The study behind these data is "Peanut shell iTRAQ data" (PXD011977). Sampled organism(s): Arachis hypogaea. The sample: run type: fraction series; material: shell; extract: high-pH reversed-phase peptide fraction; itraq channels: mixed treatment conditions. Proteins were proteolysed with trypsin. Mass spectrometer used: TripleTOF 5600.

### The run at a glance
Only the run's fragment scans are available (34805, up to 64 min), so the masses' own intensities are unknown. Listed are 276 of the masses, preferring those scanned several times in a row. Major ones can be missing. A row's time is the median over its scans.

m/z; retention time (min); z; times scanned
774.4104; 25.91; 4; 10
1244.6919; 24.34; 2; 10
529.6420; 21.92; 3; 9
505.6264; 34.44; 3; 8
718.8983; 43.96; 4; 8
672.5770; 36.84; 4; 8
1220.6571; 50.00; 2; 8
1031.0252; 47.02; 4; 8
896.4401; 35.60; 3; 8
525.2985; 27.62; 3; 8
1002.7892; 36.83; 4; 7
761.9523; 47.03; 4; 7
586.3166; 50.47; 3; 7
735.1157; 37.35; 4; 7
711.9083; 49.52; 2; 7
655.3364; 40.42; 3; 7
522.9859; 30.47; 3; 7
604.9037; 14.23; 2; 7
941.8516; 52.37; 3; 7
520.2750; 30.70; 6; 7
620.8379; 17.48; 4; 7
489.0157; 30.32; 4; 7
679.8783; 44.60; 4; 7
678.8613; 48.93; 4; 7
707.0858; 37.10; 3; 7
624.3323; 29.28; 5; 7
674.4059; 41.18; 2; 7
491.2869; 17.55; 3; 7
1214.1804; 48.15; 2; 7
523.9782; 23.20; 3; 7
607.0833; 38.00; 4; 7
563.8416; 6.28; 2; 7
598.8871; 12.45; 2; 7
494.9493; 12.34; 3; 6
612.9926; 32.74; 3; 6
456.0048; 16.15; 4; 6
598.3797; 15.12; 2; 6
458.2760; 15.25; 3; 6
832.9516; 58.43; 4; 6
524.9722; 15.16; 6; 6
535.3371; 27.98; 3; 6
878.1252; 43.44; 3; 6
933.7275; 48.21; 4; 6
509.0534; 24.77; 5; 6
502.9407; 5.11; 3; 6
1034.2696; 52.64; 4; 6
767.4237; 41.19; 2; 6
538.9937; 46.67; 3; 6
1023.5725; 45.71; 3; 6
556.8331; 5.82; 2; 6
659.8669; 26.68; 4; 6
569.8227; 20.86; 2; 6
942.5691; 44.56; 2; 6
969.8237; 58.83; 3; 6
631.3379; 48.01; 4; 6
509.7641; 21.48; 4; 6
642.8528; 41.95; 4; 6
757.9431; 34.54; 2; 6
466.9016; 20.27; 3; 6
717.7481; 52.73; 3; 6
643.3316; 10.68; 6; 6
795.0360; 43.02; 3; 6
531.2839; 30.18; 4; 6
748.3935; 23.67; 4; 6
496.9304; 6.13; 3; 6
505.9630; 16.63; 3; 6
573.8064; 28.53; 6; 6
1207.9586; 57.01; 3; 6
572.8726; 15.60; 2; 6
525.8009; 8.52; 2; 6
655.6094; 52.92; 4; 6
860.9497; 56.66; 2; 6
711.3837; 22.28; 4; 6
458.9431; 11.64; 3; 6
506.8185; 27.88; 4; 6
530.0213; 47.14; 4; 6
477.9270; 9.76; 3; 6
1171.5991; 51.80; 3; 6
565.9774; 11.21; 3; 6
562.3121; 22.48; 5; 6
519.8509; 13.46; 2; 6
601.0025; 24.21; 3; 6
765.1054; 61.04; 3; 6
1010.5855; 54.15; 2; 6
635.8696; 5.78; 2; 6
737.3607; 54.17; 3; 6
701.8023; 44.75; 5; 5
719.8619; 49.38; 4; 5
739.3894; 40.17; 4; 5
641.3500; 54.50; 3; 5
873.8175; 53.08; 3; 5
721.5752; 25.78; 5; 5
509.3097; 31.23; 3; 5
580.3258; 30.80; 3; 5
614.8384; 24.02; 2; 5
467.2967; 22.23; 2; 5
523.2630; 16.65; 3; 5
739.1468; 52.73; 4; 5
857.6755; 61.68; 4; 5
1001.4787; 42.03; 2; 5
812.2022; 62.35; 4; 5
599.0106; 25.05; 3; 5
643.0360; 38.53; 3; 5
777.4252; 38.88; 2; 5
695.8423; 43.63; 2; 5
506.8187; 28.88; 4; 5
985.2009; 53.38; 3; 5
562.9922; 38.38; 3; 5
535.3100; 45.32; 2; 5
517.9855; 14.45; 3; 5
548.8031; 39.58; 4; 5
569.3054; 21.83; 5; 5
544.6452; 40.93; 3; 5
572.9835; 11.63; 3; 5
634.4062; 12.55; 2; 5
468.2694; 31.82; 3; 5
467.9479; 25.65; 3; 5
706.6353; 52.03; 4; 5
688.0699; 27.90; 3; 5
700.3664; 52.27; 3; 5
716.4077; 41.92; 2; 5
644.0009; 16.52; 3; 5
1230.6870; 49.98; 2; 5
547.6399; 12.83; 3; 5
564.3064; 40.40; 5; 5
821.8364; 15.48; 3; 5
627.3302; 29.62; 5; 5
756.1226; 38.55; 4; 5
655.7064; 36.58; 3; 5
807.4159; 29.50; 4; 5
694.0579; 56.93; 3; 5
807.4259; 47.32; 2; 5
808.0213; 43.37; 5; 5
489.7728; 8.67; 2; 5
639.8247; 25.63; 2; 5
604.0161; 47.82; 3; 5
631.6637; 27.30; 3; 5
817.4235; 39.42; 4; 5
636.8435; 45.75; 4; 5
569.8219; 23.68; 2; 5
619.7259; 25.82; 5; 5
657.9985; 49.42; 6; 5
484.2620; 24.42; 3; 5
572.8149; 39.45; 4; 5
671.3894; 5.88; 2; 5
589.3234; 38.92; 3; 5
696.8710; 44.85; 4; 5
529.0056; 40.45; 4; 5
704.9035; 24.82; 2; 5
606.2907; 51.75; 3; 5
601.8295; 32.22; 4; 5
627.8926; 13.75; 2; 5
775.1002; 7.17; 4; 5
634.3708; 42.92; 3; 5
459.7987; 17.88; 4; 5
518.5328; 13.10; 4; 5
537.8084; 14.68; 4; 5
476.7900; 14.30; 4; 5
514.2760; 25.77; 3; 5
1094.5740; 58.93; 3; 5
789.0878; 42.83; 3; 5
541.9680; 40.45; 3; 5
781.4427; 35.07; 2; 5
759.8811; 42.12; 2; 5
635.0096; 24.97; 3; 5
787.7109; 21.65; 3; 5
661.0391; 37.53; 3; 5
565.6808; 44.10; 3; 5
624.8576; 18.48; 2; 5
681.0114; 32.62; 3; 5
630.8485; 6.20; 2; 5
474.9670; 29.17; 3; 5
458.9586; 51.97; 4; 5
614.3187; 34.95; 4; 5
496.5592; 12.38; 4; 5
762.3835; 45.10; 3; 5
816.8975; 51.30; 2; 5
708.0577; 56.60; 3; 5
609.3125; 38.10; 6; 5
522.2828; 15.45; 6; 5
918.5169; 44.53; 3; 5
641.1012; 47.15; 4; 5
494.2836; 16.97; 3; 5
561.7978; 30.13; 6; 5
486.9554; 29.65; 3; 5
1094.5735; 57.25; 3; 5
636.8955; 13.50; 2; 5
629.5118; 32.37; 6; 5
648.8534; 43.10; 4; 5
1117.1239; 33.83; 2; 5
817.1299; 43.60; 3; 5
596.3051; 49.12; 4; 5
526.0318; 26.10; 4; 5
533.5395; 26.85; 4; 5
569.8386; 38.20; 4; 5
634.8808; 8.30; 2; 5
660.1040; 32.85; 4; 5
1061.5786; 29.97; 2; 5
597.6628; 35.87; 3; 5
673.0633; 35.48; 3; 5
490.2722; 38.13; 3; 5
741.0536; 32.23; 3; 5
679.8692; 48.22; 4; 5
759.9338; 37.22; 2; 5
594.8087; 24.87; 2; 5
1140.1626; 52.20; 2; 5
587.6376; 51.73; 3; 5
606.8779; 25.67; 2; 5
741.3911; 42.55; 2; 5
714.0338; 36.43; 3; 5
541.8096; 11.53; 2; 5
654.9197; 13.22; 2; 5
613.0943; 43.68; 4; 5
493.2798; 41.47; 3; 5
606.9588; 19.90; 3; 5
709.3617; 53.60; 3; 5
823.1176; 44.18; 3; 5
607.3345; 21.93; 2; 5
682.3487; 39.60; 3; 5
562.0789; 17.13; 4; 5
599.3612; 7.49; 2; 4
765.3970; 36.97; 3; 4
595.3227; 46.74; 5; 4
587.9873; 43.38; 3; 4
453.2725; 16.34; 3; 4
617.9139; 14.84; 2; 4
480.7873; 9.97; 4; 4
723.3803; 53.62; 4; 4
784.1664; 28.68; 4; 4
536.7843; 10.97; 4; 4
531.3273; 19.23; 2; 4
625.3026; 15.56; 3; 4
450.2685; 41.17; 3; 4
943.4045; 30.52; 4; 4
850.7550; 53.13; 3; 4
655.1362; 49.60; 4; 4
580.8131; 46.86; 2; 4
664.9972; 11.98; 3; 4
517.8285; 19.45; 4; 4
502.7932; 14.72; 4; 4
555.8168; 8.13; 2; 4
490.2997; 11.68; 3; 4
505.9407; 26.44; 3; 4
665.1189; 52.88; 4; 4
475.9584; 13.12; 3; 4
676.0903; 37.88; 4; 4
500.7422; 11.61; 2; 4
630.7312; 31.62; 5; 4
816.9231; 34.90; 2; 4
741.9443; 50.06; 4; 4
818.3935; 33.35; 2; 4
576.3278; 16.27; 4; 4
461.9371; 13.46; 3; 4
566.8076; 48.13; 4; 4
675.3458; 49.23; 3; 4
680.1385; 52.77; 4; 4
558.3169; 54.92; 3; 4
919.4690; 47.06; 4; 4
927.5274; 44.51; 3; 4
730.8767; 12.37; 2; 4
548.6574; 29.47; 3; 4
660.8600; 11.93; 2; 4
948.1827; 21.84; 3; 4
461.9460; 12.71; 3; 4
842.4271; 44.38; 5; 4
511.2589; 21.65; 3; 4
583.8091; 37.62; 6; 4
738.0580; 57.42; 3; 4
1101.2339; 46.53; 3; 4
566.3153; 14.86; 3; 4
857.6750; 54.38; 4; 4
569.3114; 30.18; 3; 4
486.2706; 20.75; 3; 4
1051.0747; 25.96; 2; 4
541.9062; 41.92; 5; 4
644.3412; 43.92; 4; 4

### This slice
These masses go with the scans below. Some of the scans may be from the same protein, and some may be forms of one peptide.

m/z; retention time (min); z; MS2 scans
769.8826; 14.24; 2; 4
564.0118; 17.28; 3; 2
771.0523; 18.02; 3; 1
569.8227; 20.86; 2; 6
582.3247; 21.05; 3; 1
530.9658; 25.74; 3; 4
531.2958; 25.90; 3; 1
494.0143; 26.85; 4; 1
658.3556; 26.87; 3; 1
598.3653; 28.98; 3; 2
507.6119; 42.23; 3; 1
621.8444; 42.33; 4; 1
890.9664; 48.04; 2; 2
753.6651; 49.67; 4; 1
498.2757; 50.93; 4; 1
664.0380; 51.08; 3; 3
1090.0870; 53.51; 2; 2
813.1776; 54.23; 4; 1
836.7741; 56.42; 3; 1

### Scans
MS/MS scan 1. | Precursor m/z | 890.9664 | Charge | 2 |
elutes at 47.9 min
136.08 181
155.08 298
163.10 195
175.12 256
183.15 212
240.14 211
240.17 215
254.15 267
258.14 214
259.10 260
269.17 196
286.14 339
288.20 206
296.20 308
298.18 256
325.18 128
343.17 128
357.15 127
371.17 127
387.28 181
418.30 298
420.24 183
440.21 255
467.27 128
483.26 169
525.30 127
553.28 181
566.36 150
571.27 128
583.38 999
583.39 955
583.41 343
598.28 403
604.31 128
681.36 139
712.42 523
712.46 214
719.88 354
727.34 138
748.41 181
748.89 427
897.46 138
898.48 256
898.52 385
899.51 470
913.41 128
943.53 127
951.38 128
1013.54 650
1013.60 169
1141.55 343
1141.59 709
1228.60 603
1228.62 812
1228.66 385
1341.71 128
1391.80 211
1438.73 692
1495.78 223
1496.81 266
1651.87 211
Top candidate: (ac)-SGVGPISQDWEPVVIR
Estimated confidence: high
Peak assignments: 175.12 -> y1, 254.15 -> internal-VGP, 258.14 -> a3, 286.14 -> b3, 288.20 -> y2, 298.18 -> internal-PIS, 387.28 -> y3, 440.21 -> b5, 566.36 -> y5-NH3, 583.39 -> y5, 712.42 -> y6, 719.88 -> y12^2+, 727.34 -> internal-PISQDW, 748.41 -> y13^2+, 898.52 -> y7, 1013.54 -> y8, 1141.59 -> y9, 1228.62 -> y10, 1341.71 -> y11, 1495.78 -> y13, 1651.87 -> y15

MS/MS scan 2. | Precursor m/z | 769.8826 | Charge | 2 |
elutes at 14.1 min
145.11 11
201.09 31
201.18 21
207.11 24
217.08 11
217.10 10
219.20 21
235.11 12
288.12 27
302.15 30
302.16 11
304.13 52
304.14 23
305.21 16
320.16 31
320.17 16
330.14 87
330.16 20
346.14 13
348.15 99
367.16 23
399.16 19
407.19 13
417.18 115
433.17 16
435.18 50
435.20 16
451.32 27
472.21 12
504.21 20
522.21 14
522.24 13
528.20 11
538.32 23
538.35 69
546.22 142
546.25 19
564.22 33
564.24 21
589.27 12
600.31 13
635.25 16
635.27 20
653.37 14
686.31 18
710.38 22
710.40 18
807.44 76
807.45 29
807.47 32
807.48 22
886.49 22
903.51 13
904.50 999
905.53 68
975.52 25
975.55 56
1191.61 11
Top candidate: (ac)-ASFSEAPPGDSK(itraq8)
Estimated confidence: high
Peak assignments: 201.09 -> b2, 207.11 -> internal-SF-CO, 217.08 -> internal-SE, 217.10 -> internal-SF-H2O, 235.11 -> internal-SF, 288.12 -> internal-SEA, 320.16 -> a3, 330.14 -> b3-H2O, 348.15 -> b3, 367.16 -> internal-PPGD, 407.19 -> a4, 417.18 -> b4-H2O, 435.18 -> b4, 451.32 -> y1, 538.35 -> y2, 546.22 -> b5-H2O, 564.24 -> b5, 635.27 -> b6, 653.37 -> y3, 710.40 -> y4, 807.45 -> y5, 886.49 -> y6-H2O, 904.50 -> y6, 975.55 -> y7, 1191.61 -> y9

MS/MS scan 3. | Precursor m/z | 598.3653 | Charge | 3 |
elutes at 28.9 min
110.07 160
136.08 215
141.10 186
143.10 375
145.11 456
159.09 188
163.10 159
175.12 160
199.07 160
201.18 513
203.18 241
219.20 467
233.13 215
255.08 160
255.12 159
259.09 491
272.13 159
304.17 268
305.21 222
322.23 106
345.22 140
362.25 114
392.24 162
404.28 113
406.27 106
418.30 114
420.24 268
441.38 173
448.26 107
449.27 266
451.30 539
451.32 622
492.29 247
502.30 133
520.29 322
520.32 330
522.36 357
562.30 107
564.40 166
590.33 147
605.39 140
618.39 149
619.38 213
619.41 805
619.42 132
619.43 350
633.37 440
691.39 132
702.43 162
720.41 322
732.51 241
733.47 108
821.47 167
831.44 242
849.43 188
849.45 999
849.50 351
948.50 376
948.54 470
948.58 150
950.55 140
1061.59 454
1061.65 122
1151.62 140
Top candidate: (itraq8)-SGAISEVILPAK(itraq8)
Estimated confidence: fairly high
Peak assignments: 392.24 -> b1, 449.27 -> b2, 451.32 -> y1, 502.30 -> b3-H2O, 522.36 -> y2, 619.41 -> y3, 720.41 -> b5, 732.51 -> y4, 821.47 -> a6, 831.44 -> b6-H2O, 849.45 -> b6, 948.54 -> b7

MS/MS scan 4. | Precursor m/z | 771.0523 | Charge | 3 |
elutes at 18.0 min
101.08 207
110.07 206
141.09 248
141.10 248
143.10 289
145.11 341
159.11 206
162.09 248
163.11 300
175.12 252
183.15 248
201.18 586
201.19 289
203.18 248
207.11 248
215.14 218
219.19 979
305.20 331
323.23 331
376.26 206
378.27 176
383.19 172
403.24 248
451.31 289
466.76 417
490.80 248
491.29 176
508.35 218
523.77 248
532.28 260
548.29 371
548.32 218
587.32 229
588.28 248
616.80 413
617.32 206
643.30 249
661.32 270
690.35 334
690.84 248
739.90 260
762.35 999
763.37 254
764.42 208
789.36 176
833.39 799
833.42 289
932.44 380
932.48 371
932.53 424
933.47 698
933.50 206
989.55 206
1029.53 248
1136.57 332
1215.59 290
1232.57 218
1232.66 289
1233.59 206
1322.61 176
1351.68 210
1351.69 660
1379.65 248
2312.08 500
Top candidate: (itraq8)-LRQDDGGEGFVATEEVER
Estimated confidence: high
Peak assignments: 466.76 -> b5^2+, 523.77 -> b7^2+, 532.28 -> y4, 616.80 -> b9^2+, 643.30 -> y5-H2O, 661.32 -> y5, 690.35 -> b10^2+, 762.35 -> y6, 833.39 -> y7, 932.48 -> y8, 989.55 -> b6, 1029.53 -> b7-NH3, 1136.57 -> y10, 1215.59 -> b9-NH3, 1322.61 -> y12, 1379.65 -> y13

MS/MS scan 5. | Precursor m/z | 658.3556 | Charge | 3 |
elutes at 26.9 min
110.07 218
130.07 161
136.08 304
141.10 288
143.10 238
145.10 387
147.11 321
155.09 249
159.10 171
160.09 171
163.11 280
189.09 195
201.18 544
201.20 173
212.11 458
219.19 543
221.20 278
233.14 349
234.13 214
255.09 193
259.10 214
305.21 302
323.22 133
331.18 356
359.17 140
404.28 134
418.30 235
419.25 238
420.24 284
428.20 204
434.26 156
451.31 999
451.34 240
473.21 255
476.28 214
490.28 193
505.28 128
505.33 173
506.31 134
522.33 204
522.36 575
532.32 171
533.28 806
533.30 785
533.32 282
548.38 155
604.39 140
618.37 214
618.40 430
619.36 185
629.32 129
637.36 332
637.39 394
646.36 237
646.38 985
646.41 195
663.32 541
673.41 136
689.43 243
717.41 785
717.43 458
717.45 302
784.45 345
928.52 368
Top candidate: (itraq8)-NGGIAPGGFNFDAK(itraq8)
Estimated confidence: high
Peak assignments: 212.11 -> internal-PGG, 359.17 -> internal-PGGF, 451.31 -> y1, 476.28 -> b2, 505.33 -> y2-NH3, 522.36 -> y2, 533.30 -> b3, 637.39 -> y3, 646.38 -> b4, 689.43 -> a5, 717.43 -> b5, 784.45 -> y4, 928.52 -> b8

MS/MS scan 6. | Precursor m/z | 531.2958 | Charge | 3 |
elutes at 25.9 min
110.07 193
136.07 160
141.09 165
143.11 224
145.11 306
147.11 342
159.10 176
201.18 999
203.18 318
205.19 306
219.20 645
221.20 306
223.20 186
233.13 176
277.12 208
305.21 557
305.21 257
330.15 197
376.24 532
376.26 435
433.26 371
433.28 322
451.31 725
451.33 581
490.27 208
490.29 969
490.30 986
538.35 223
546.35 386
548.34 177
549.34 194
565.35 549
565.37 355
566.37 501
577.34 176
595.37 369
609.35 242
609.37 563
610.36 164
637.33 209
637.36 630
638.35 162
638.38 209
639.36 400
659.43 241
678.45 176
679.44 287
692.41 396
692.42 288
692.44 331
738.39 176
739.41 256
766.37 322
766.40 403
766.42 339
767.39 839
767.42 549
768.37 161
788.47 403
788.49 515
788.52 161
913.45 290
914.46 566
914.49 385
Top candidate: not identified

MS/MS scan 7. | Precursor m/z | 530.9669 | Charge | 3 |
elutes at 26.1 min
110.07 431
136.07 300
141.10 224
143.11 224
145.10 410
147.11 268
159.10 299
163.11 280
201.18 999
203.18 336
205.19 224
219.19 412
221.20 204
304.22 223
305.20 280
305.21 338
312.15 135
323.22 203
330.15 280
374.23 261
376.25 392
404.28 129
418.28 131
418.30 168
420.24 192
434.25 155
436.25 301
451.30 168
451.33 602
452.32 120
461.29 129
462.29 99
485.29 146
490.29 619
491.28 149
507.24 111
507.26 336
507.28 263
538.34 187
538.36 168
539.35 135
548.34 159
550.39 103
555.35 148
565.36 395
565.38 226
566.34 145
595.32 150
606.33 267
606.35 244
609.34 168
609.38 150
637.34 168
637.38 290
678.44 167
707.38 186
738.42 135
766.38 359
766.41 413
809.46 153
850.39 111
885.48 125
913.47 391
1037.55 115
Top candidate: (itraq8)-ANFEFINK(itraq8)
Estimated confidence: high
Peak assignments: 305.21 -> tag ion, 376.25 -> b1, 462.29 -> a2, 490.29 -> b2, 548.34 -> y2-NH3, 565.36 -> y2, 678.44 -> y3, 766.41 -> b4, 885.48 -> a5, 913.47 -> b5

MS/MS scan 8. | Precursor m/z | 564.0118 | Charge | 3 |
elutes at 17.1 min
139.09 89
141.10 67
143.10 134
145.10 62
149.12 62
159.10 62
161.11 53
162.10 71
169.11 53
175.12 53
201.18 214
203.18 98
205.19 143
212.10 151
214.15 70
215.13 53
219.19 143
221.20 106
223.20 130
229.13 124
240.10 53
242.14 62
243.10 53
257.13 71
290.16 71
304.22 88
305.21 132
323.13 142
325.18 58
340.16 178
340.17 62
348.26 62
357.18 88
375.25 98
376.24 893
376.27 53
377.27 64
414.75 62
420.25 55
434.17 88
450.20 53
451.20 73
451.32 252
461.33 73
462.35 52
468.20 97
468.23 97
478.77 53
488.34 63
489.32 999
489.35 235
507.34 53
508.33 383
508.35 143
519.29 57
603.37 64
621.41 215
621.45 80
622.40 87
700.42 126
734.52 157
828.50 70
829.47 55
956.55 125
Top candidate: (itraq8)-AIPNQQIIGK(itraq8)
Estimated confidence: high
Peak assignments: 305.21 -> tag ion, 325.18 -> internal-IPN, 340.16 -> internal-PNQ, 348.26 -> a1, 376.24 -> b1, 451.32 -> y1, 461.33 -> a2, 489.32 -> b2, 508.33 -> y2, 621.41 -> y3, 700.42 -> b4, 734.52 -> y4, 828.50 -> b5, 956.55 -> b6

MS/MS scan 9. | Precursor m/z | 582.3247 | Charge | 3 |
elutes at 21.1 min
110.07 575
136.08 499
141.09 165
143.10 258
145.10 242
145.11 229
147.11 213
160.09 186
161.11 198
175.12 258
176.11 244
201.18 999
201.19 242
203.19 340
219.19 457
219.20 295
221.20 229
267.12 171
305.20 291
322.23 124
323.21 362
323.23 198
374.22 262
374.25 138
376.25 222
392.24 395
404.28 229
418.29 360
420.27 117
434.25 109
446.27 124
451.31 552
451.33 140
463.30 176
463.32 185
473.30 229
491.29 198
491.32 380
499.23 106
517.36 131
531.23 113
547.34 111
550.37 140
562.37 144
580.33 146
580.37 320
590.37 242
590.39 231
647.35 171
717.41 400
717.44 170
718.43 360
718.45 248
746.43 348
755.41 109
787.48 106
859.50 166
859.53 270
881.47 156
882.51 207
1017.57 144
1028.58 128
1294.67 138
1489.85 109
Top candidate: (itraq8)-SVVQYFHEK(itraq8)
Estimated confidence: medium
Peak assignments: 110.07 -> Imm-H, 136.08 -> Imm-Y, 392.24 -> b1, 463.32 -> a2, 473.30 -> b2-H2O, 491.32 -> b2, 580.37 -> y2, 590.39 -> b3, 717.41 -> y3, 718.43 -> b4, 1028.58 -> b6, 1294.67 -> b8

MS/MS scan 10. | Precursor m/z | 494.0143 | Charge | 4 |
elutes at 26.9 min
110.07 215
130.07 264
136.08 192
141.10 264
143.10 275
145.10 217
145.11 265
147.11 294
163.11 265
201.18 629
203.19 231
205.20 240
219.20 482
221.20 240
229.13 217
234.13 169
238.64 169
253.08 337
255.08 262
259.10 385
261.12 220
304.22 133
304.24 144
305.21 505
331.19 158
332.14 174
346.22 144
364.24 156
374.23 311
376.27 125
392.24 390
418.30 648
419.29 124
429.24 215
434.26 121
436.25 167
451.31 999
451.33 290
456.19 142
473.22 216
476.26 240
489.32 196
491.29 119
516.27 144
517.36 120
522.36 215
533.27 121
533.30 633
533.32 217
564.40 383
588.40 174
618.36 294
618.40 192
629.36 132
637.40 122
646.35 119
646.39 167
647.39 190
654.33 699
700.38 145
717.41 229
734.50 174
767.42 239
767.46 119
Same neutral mass as scan 5, in a different charge state and at about the same time. Recurring here: that scan's b3, b4, y1 and y2.
Top candidate: (itraq8)-NGGIAPGGFNFDAK(itraq8)
Estimated confidence: fairly high
Peak assignments: 305.21 -> tag ion, 451.31 -> y1, 516.27 -> b3-NH3, 522.36 -> y2, 533.30 -> b3, 629.36 -> b4-NH3, 646.39 -> b4, 700.38 -> b5-NH3, 717.41 -> b5, 767.42 -> y4-NH3

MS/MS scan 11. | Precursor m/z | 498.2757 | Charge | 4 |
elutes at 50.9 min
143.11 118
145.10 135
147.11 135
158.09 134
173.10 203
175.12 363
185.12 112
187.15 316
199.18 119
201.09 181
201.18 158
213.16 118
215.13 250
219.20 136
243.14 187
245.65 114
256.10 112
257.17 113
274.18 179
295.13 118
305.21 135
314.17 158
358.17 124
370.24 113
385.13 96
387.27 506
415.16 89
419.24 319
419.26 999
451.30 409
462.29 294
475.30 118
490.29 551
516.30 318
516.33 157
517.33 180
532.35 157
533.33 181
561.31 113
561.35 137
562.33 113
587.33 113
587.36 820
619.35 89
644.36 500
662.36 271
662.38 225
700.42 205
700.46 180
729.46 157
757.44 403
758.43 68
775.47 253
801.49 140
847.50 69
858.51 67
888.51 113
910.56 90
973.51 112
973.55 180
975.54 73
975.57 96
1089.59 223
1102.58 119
Top candidate: (itraq8)-NAATLIEDGTLAELVR
Estimated confidence: high
Peak assignments: 175.12 -> y1, 201.09 -> internal-AE, 274.18 -> y2, 305.21 -> tag ion, 314.17 -> internal-LAE, 370.24 -> y3-NH3, 387.27 -> y3, 419.26 -> b1, 462.29 -> a2, 490.29 -> b2, 516.30 -> y4, 533.33 -> a3, 587.36 -> y5, 644.36 -> b4-H2O, 662.38 -> b4, 700.42 -> y6, 757.44 -> b5-H2O, 758.43 -> b5-NH3, 775.47 -> b5, 801.49 -> y7, 858.51 -> y8, 1102.58 -> y10

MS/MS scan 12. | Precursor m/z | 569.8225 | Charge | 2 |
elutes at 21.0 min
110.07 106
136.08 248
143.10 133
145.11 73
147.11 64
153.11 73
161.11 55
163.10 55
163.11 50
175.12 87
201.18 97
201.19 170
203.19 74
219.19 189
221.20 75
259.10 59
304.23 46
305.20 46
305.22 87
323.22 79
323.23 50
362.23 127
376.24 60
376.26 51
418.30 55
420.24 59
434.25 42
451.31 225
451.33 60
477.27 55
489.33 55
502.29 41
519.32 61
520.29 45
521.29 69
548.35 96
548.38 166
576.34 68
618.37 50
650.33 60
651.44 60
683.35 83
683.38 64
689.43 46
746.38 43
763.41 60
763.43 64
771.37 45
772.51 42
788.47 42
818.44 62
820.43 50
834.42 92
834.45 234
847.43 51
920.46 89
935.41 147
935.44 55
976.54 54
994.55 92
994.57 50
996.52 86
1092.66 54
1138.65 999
Top candidate: (itraq8)-ALEAFQR
Estimated confidence: very low
Peak assignments: 175.12 -> y1, 376.24 -> b1, 489.33 -> b2, 521.29 -> y4, 618.37 -> b3, 650.33 -> y5, 746.38 -> y6-NH3, 763.41 -> y6, 1138.65 -> precursor

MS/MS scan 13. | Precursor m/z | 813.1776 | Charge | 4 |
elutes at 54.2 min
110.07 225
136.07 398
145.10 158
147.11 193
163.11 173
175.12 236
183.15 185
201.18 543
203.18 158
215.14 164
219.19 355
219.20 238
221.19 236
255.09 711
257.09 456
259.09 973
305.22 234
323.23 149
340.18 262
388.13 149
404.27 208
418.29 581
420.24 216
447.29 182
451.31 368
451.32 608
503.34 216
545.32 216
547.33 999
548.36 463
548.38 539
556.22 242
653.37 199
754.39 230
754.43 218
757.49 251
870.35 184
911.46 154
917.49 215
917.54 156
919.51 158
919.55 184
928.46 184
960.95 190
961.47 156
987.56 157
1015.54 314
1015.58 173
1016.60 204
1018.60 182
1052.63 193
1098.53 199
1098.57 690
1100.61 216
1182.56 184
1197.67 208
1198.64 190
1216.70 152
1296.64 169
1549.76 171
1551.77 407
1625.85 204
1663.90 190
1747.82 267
Top candidate: (itraq8)-LEPIEEVTIEVNDEHVGLVMEGLSHR isolated at M+1
Estimated confidence: medium
Peak assignments: 110.07 -> Imm-H, 175.12 -> y1, 340.18 -> internal-EPI, 418.29 -> b1, 547.33 -> b2, 757.49 -> b4, 928.46 -> y8, 960.95 -> y17^2+, 987.56 -> a6, 1015.58 -> b6, 1098.57 -> y10, 1197.67 -> b8-H2O

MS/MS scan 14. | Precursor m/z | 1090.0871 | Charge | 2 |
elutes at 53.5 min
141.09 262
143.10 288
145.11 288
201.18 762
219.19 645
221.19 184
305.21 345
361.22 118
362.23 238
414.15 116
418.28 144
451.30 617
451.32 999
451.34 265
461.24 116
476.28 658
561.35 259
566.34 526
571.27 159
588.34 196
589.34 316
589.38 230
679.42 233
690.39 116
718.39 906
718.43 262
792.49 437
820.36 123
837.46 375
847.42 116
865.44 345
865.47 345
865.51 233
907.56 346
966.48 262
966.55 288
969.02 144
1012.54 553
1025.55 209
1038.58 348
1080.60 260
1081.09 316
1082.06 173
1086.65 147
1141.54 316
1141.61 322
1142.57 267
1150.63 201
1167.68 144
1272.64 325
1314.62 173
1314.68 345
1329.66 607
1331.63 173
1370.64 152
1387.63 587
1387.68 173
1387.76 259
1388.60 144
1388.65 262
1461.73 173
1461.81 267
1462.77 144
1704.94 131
Top candidate: (itraq8)-GNLEFFEMDLLDK(itraq8)
Estimated confidence: high
Peak assignments: 305.21 -> tag ion, 362.23 -> b1, 451.32 -> y1, 476.28 -> b2, 566.34 -> y2, 679.42 -> y3, 718.39 -> b4, 865.47 -> b5, 907.56 -> y5, 1012.54 -> b6, 1038.58 -> y6, 1081.09 -> precursor-H2O^2+, 1272.64 -> b8, 1314.68 -> y8, 1370.64 -> b9-NH3, 1387.63 -> b9

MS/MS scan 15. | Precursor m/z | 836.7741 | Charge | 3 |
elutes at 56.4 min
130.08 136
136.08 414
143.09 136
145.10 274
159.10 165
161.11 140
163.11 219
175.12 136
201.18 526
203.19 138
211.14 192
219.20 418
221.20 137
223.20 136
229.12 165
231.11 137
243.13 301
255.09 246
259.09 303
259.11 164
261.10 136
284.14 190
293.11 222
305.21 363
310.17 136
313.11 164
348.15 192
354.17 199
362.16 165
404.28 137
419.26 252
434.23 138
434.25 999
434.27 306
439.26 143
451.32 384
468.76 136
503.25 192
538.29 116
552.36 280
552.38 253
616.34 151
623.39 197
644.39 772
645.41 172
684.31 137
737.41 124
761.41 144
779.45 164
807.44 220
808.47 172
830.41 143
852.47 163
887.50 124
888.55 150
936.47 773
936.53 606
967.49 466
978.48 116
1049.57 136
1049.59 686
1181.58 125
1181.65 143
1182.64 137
Top candidate: (itraq8)-EPLYELMFTLDDNATK(itraq8)
Estimated confidence: high
Peak assignments: 136.08 -> Imm-Y, 434.25 -> b1, 451.32 -> y1, 503.25 -> internal-PLYE, 552.36 -> y2, 644.39 -> b3, 807.44 -> b4, 852.47 -> y5, 967.49 -> y6, 1049.59 -> b6, 1181.65 -> y8

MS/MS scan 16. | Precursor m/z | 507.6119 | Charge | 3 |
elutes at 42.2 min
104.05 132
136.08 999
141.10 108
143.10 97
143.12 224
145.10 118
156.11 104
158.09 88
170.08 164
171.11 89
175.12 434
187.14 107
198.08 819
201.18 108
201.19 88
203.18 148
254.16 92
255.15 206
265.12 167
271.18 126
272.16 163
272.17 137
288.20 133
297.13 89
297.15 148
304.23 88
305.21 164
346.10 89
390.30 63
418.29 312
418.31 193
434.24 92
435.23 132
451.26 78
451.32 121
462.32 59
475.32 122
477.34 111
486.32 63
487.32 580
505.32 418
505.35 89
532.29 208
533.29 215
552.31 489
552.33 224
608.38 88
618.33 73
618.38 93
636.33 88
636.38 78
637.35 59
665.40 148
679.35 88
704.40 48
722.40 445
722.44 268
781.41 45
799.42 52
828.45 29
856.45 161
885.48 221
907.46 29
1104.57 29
Top candidate: (itraq8)-LSMYGITYLR
Estimated confidence: high
Peak assignments: 104.05 -> Imm-M, 136.08 -> Imm-Y, 143.12 -> internal-GI-CO, 158.09 -> y1-NH3, 171.11 -> internal-GI, 175.12 -> y1, 265.12 -> internal-TY, 271.18 -> y2-NH3, 272.16 -> internal-GIT, 288.20 -> y2, 305.21 -> tag ion, 390.30 -> a1, 434.24 -> y3-NH3, 451.26 -> y3, 477.34 -> a2, 487.32 -> b2-H2O, 505.32 -> b2, 552.31 -> y4, 608.38 -> a3, 636.38 -> b3, 665.40 -> y5, 704.40 -> y6-H2O, 722.40 -> y6, 781.41 -> b4-H2O, 799.42 -> b4, 828.45 -> a5, 856.45 -> b5, 885.48 -> y7

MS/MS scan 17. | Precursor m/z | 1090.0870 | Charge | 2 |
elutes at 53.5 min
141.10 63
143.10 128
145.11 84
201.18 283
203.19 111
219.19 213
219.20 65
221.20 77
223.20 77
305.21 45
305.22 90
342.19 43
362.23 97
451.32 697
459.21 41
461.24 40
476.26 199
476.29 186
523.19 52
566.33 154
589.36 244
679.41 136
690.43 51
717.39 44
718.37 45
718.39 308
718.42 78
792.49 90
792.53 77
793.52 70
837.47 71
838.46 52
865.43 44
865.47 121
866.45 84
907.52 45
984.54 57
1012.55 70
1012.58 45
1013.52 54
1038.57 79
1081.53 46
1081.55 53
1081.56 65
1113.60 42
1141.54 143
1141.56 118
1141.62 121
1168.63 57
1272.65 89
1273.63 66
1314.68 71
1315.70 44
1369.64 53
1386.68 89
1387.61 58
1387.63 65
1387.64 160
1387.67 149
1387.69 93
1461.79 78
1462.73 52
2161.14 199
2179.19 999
Same precursor as scan 14 and at about the same time. Shared peaks include scan 14's b6, b8, b9, y1, y2, y3, y6 and y8.
Top candidate: (itraq8)-GNLEFFEMDLLDK(itraq8)
Estimated confidence: high
Peak assignments: 305.21 -> tag ion, 362.23 -> b1, 451.32 -> y1, 566.33 -> y2, 589.36 -> b3, 679.41 -> y3, 718.39 -> b4, 792.49 -> y4, 837.47 -> a5, 865.47 -> b5, 907.52 -> y5, 984.54 -> a6, 1012.55 -> b6, 1038.57 -> y6, 1081.56 -> precursor-NH3^2+, 1141.56 -> b7, 1272.65 -> b8, 1314.68 -> y8, 1369.64 -> b9-H2O, 1387.64 -> b9, 1461.79 -> y9

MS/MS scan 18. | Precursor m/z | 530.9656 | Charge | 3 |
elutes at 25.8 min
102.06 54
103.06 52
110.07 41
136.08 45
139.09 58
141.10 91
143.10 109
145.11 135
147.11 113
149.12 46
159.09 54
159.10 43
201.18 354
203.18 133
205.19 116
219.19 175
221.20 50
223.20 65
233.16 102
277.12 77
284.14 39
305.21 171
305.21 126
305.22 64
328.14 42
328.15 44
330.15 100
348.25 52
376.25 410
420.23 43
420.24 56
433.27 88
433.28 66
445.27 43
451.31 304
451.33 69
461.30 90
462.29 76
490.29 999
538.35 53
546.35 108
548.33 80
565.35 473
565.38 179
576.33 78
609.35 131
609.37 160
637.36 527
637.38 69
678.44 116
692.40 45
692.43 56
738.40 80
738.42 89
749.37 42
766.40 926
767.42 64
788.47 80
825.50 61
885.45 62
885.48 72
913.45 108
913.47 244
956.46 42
The same precursor as scan 7 and at about the same time. Recurring here: that scan's b1, b2, b4, b5, y2 and y3.
Top candidate: (itraq8)-ANFEFINK(itraq8)
Estimated confidence: high
Peak assignments: 102.06 -> Imm-E, 305.21 -> tag ion, 348.25 -> a1, 376.25 -> b1, 451.31 -> y1, 462.29 -> a2, 490.29 -> b2, 548.33 -> y2-NH3, 565.35 -> y2, 609.37 -> a3, 637.36 -> b3, 678.44 -> y3, 749.37 -> b4-NH3, 766.40 -> b4, 825.50 -> y4, 913.47 -> b5

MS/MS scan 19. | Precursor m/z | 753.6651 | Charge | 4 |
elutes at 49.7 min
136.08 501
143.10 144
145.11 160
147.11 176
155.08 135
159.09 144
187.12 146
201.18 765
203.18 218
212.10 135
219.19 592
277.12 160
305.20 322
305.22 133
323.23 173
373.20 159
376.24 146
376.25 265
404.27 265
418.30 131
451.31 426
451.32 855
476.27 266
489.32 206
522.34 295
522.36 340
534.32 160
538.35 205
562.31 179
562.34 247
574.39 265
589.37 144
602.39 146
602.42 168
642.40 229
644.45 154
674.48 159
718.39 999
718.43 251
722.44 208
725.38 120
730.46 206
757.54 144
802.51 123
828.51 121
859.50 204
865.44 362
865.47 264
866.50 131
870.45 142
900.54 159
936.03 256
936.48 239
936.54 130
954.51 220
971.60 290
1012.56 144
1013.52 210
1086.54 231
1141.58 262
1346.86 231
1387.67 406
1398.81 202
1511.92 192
Compared with scan 14, this peptide measures about 832.47 Da heavier. Recurring here: scan 14's b2, b4, b5, b6 and y1. Shifted by that mass: scan 14's y3 to 1511.92 (y8 here).
Top candidate: (itraq8)-GNLEFFEMDLLDK(itraq8)ESIAK(itraq8)
Estimated confidence: fairly high
Peak assignments: 451.32 -> y1, 476.27 -> b2, 522.36 -> y2, 589.37 -> b3, 642.40 -> y6^2+, 718.39 -> b4, 865.47 -> b5, 936.03 -> y11^2+, 1012.56 -> b6, 1141.58 -> b7, 1387.67 -> b9, 1511.92 -> y8

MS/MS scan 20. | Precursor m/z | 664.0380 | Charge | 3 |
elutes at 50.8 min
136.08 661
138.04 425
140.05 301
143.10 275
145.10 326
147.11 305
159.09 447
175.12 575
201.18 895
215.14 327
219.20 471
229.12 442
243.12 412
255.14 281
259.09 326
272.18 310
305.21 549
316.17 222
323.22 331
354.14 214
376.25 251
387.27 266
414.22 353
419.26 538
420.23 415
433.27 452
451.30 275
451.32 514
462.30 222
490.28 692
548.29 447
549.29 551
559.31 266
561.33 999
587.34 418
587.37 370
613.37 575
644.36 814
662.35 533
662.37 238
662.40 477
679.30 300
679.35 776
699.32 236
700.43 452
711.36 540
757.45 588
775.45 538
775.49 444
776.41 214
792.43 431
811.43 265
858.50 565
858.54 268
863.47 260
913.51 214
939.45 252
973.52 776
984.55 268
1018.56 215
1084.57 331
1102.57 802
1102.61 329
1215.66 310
Same neutral mass as scan 11, at another charge and at about the same time. The peaks in common include that scan's b2, b4, b5, y1, y3, y6, y8 and y10.
Top candidate: (itraq8)-NAATLIEDGTLAELVR
Estimated confidence: high
Peak assignments: 175.12 -> y1, 305.21 -> tag ion, 387.27 -> y3, 419.26 -> b1, 462.30 -> a2, 490.28 -> b2, 561.33 -> b3, 587.34 -> y5, 644.36 -> b4-H2O, 662.37 -> b4, 700.43 -> y6, 757.45 -> b5-H2O, 775.45 -> b5, 858.50 -> y8, 973.52 -> y9, 1084.57 -> y10-H2O, 1102.57 -> y10, 1215.66 -> y11

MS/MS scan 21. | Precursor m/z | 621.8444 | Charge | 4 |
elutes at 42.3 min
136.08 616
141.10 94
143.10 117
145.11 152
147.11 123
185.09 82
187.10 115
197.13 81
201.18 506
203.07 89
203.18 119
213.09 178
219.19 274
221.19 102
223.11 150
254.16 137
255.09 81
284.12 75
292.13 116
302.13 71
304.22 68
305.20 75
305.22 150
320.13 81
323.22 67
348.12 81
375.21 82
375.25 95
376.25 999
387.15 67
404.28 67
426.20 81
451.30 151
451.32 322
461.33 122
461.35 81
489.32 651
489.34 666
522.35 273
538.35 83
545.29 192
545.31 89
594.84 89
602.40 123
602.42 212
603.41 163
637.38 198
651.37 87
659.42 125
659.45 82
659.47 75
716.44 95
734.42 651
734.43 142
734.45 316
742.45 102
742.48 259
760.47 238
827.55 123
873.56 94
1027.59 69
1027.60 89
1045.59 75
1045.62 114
Top candidate: (itraq8)-AIIGTIGDVDSYQLPDAK(itraq8)
Estimated confidence: high
Peak assignments: 136.08 -> Imm-Y, 302.13 -> internal-VDS, 376.25 -> b1, 387.15 -> internal-GDVD, 451.32 -> y1, 489.34 -> b2, 522.35 -> y2, 602.42 -> b3, 637.38 -> y3, 659.45 -> b4, 716.44 -> y4-H2O, 734.43 -> y4, 742.48 -> b5-H2O, 760.47 -> b5, 873.56 -> b6, 1027.60 -> b8-H2O, 1045.62 -> b8

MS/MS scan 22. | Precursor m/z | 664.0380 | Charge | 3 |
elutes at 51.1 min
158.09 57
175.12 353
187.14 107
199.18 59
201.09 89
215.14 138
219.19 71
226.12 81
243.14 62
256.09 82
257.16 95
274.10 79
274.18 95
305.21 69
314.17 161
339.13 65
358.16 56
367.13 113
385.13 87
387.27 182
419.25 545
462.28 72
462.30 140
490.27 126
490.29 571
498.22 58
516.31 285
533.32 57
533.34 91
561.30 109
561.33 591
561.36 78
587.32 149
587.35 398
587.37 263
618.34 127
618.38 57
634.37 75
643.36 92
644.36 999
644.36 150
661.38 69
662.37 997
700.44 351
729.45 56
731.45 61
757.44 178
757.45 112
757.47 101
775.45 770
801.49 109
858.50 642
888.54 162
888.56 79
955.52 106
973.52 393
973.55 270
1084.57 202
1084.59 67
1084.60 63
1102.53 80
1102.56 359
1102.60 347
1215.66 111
The same precursor as scan 20 and at about the same time. Shared peaks include scan 20's y1, y3, y5, y6, y8, y9, y10 and y11.
Top candidate: (itraq8)-NAATLIEDGTLAELVR
Estimated confidence: high
Peak assignments: 158.09 -> y1-NH3, 175.12 -> y1, 187.14 -> internal-TL-CO, 201.09 -> internal-AE, 215.14 -> internal-TL, 257.16 -> y2-NH3, 274.18 -> y2, 358.16 -> internal-IED, 387.27 -> y3, 419.25 -> b1, 462.30 -> a2, 490.29 -> b2, 516.31 -> y4, 533.34 -> a3, 561.33 -> b3, 587.35 -> y5, 634.37 -> a4, 644.36 -> b4-H2O, 662.37 -> b4, 700.44 -> y6, 757.45 -> b5-H2O, 775.45 -> b5, 801.49 -> y7, 858.50 -> y8, 888.54 -> b6, 955.52 -> y9-H2O, 973.52 -> y9, 1084.57 -> y10-H2O, 1102.56 -> y10, 1215.66 -> y11

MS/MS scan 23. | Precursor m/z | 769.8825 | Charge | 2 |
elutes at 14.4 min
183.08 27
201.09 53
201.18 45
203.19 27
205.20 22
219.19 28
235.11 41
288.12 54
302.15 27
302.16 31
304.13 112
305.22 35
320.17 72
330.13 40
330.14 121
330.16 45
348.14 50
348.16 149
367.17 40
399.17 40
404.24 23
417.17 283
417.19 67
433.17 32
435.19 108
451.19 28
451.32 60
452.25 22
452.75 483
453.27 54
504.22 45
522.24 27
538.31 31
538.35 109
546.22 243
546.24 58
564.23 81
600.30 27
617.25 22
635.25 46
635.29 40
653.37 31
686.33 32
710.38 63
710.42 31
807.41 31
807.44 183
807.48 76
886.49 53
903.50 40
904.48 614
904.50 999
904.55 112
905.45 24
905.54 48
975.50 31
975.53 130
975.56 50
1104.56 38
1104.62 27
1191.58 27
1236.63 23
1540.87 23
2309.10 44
Same precursor as scan 2 and at about the same time. The peaks in common include that scan's b4, b5, y1, y2, y3, y5, y6 and y7.
Top candidate: (ac)-ASFSEAPPGDSK(itraq8)
Estimated confidence: high
Peak assignments: 183.08 -> b2-H2O, 201.09 -> b2, 330.14 -> b3-H2O, 348.16 -> b3, 417.17 -> b4-H2O, 435.19 -> b4, 451.32 -> y1, 452.75 -> y6^2+, 538.35 -> y2, 546.22 -> b5-H2O, 564.23 -> b5, 617.25 -> b6-H2O, 653.37 -> y3, 807.44 -> y5, 886.49 -> y6-H2O, 904.50 -> y6, 975.53 -> y7, 1104.56 -> y8

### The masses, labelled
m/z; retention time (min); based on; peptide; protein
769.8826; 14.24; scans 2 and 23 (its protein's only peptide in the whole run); (ac)-ASFSEAPPGDSK(itraq8); Cytochrome c domain-containing protein (A0A444ZQR1) (rests on one peptide)
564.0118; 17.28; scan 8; (itraq8)-AIPNQQIIGK(itraq8); HTH cro/C1-type domain-containing protein (A0A445CI67)
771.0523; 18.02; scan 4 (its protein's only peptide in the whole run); (itraq8)-LRQDDGGEGFVATEEVER; Glycosyltransferase (A0A445BF35) (rests on one peptide)
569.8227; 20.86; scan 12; (itraq8)-ALEAFQR (only a guess); Pnlox3, if the peptide is right
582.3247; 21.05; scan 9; (itraq8)-SVVQYFHEK(itraq8) (uncertain); Protein argonaute (A0A445E4X2), if the peptide is right
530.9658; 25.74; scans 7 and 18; (itraq8)-ANFEFINK(itraq8); Xylose isomerase (A0A445A0D9)
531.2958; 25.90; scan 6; no label; -
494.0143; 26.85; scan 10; (itraq8)-NGGIAPGGFNFDAK(itraq8); Xylose isomerase (A0A445A0D9)
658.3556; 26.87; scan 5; (itraq8)-NGGIAPGGFNFDAK(itraq8); Xylose isomerase (A0A445A0D9)
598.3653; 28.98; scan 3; (itraq8)-SGAISEVILPAK(itraq8); Pnlox3
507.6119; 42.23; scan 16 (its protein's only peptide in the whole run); (itraq8)-LSMYGITYLR; Beta-amylase (A0A445A5U4) (rests on one peptide)
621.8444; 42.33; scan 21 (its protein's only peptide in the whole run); (itraq8)-AIIGTIGDVDSYQLPDAK(itraq8); Peptidase M16C associated domain-containing protein (A0A445BKQ6) (rests on one peptide)
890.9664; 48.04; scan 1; (ac)-SGVGPISQDWEPVVIR; HTH cro/C1-type domain-containing protein (A0A445CI67)
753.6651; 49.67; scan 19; (itraq8)-GNLEFFEMDLLDK(itraq8)ESIAK(itraq8); NAD-dependent epimerase/dehydratase domain-containing protein (A0A445EVS5)
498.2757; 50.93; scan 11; (itraq8)-NAATLIEDGTLAELVR; Xylose isomerase (A0A445A0D9)
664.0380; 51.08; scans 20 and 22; (itraq8)-NAATLIEDGTLAELVR; Xylose isomerase (A0A445A0D9)
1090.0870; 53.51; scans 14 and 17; (itraq8)-GNLEFFEMDLLDK(itraq8); NAD-dependent epimerase/dehydratase domain-containing protein (A0A445EVS5)
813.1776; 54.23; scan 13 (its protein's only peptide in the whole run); (itraq8)-LEPIEEVTIEVNDEHVGLVMEGLSHR isolated at M+1 (uncertain); Tr-type G domain-containing protein (A0A445A4N8), if the peptide is right (rests on one peptide)
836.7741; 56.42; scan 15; (itraq8)-EPLYELMFTLDDNATK(itraq8); Protein argonaute (A0A445E4X2)

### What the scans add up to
- Scans 1 and 8: 2 peptides of HTH cro/C1-type domain-containing protein (Ahy_A07g037241, A0A445CI67). These scans cover residues 2-17 and 120-129 of its 142 residues.
- Scans 5, 7, 10, 11, 18, 20 and 22: 3 peptides of Xylose isomerase (Ahy_B03g064806, A0A445A0D9). These scans cover residues 125-132, 393-406 and 434-449 of its 501 residues.
- Scans 14, 17 and 19: 2 peptides of NAD-dependent epimerase/dehydratase domain-containing protein (Ahy_A01g004331, A0A445EVS5). These scans cover residues 53-70 of its 319 residues.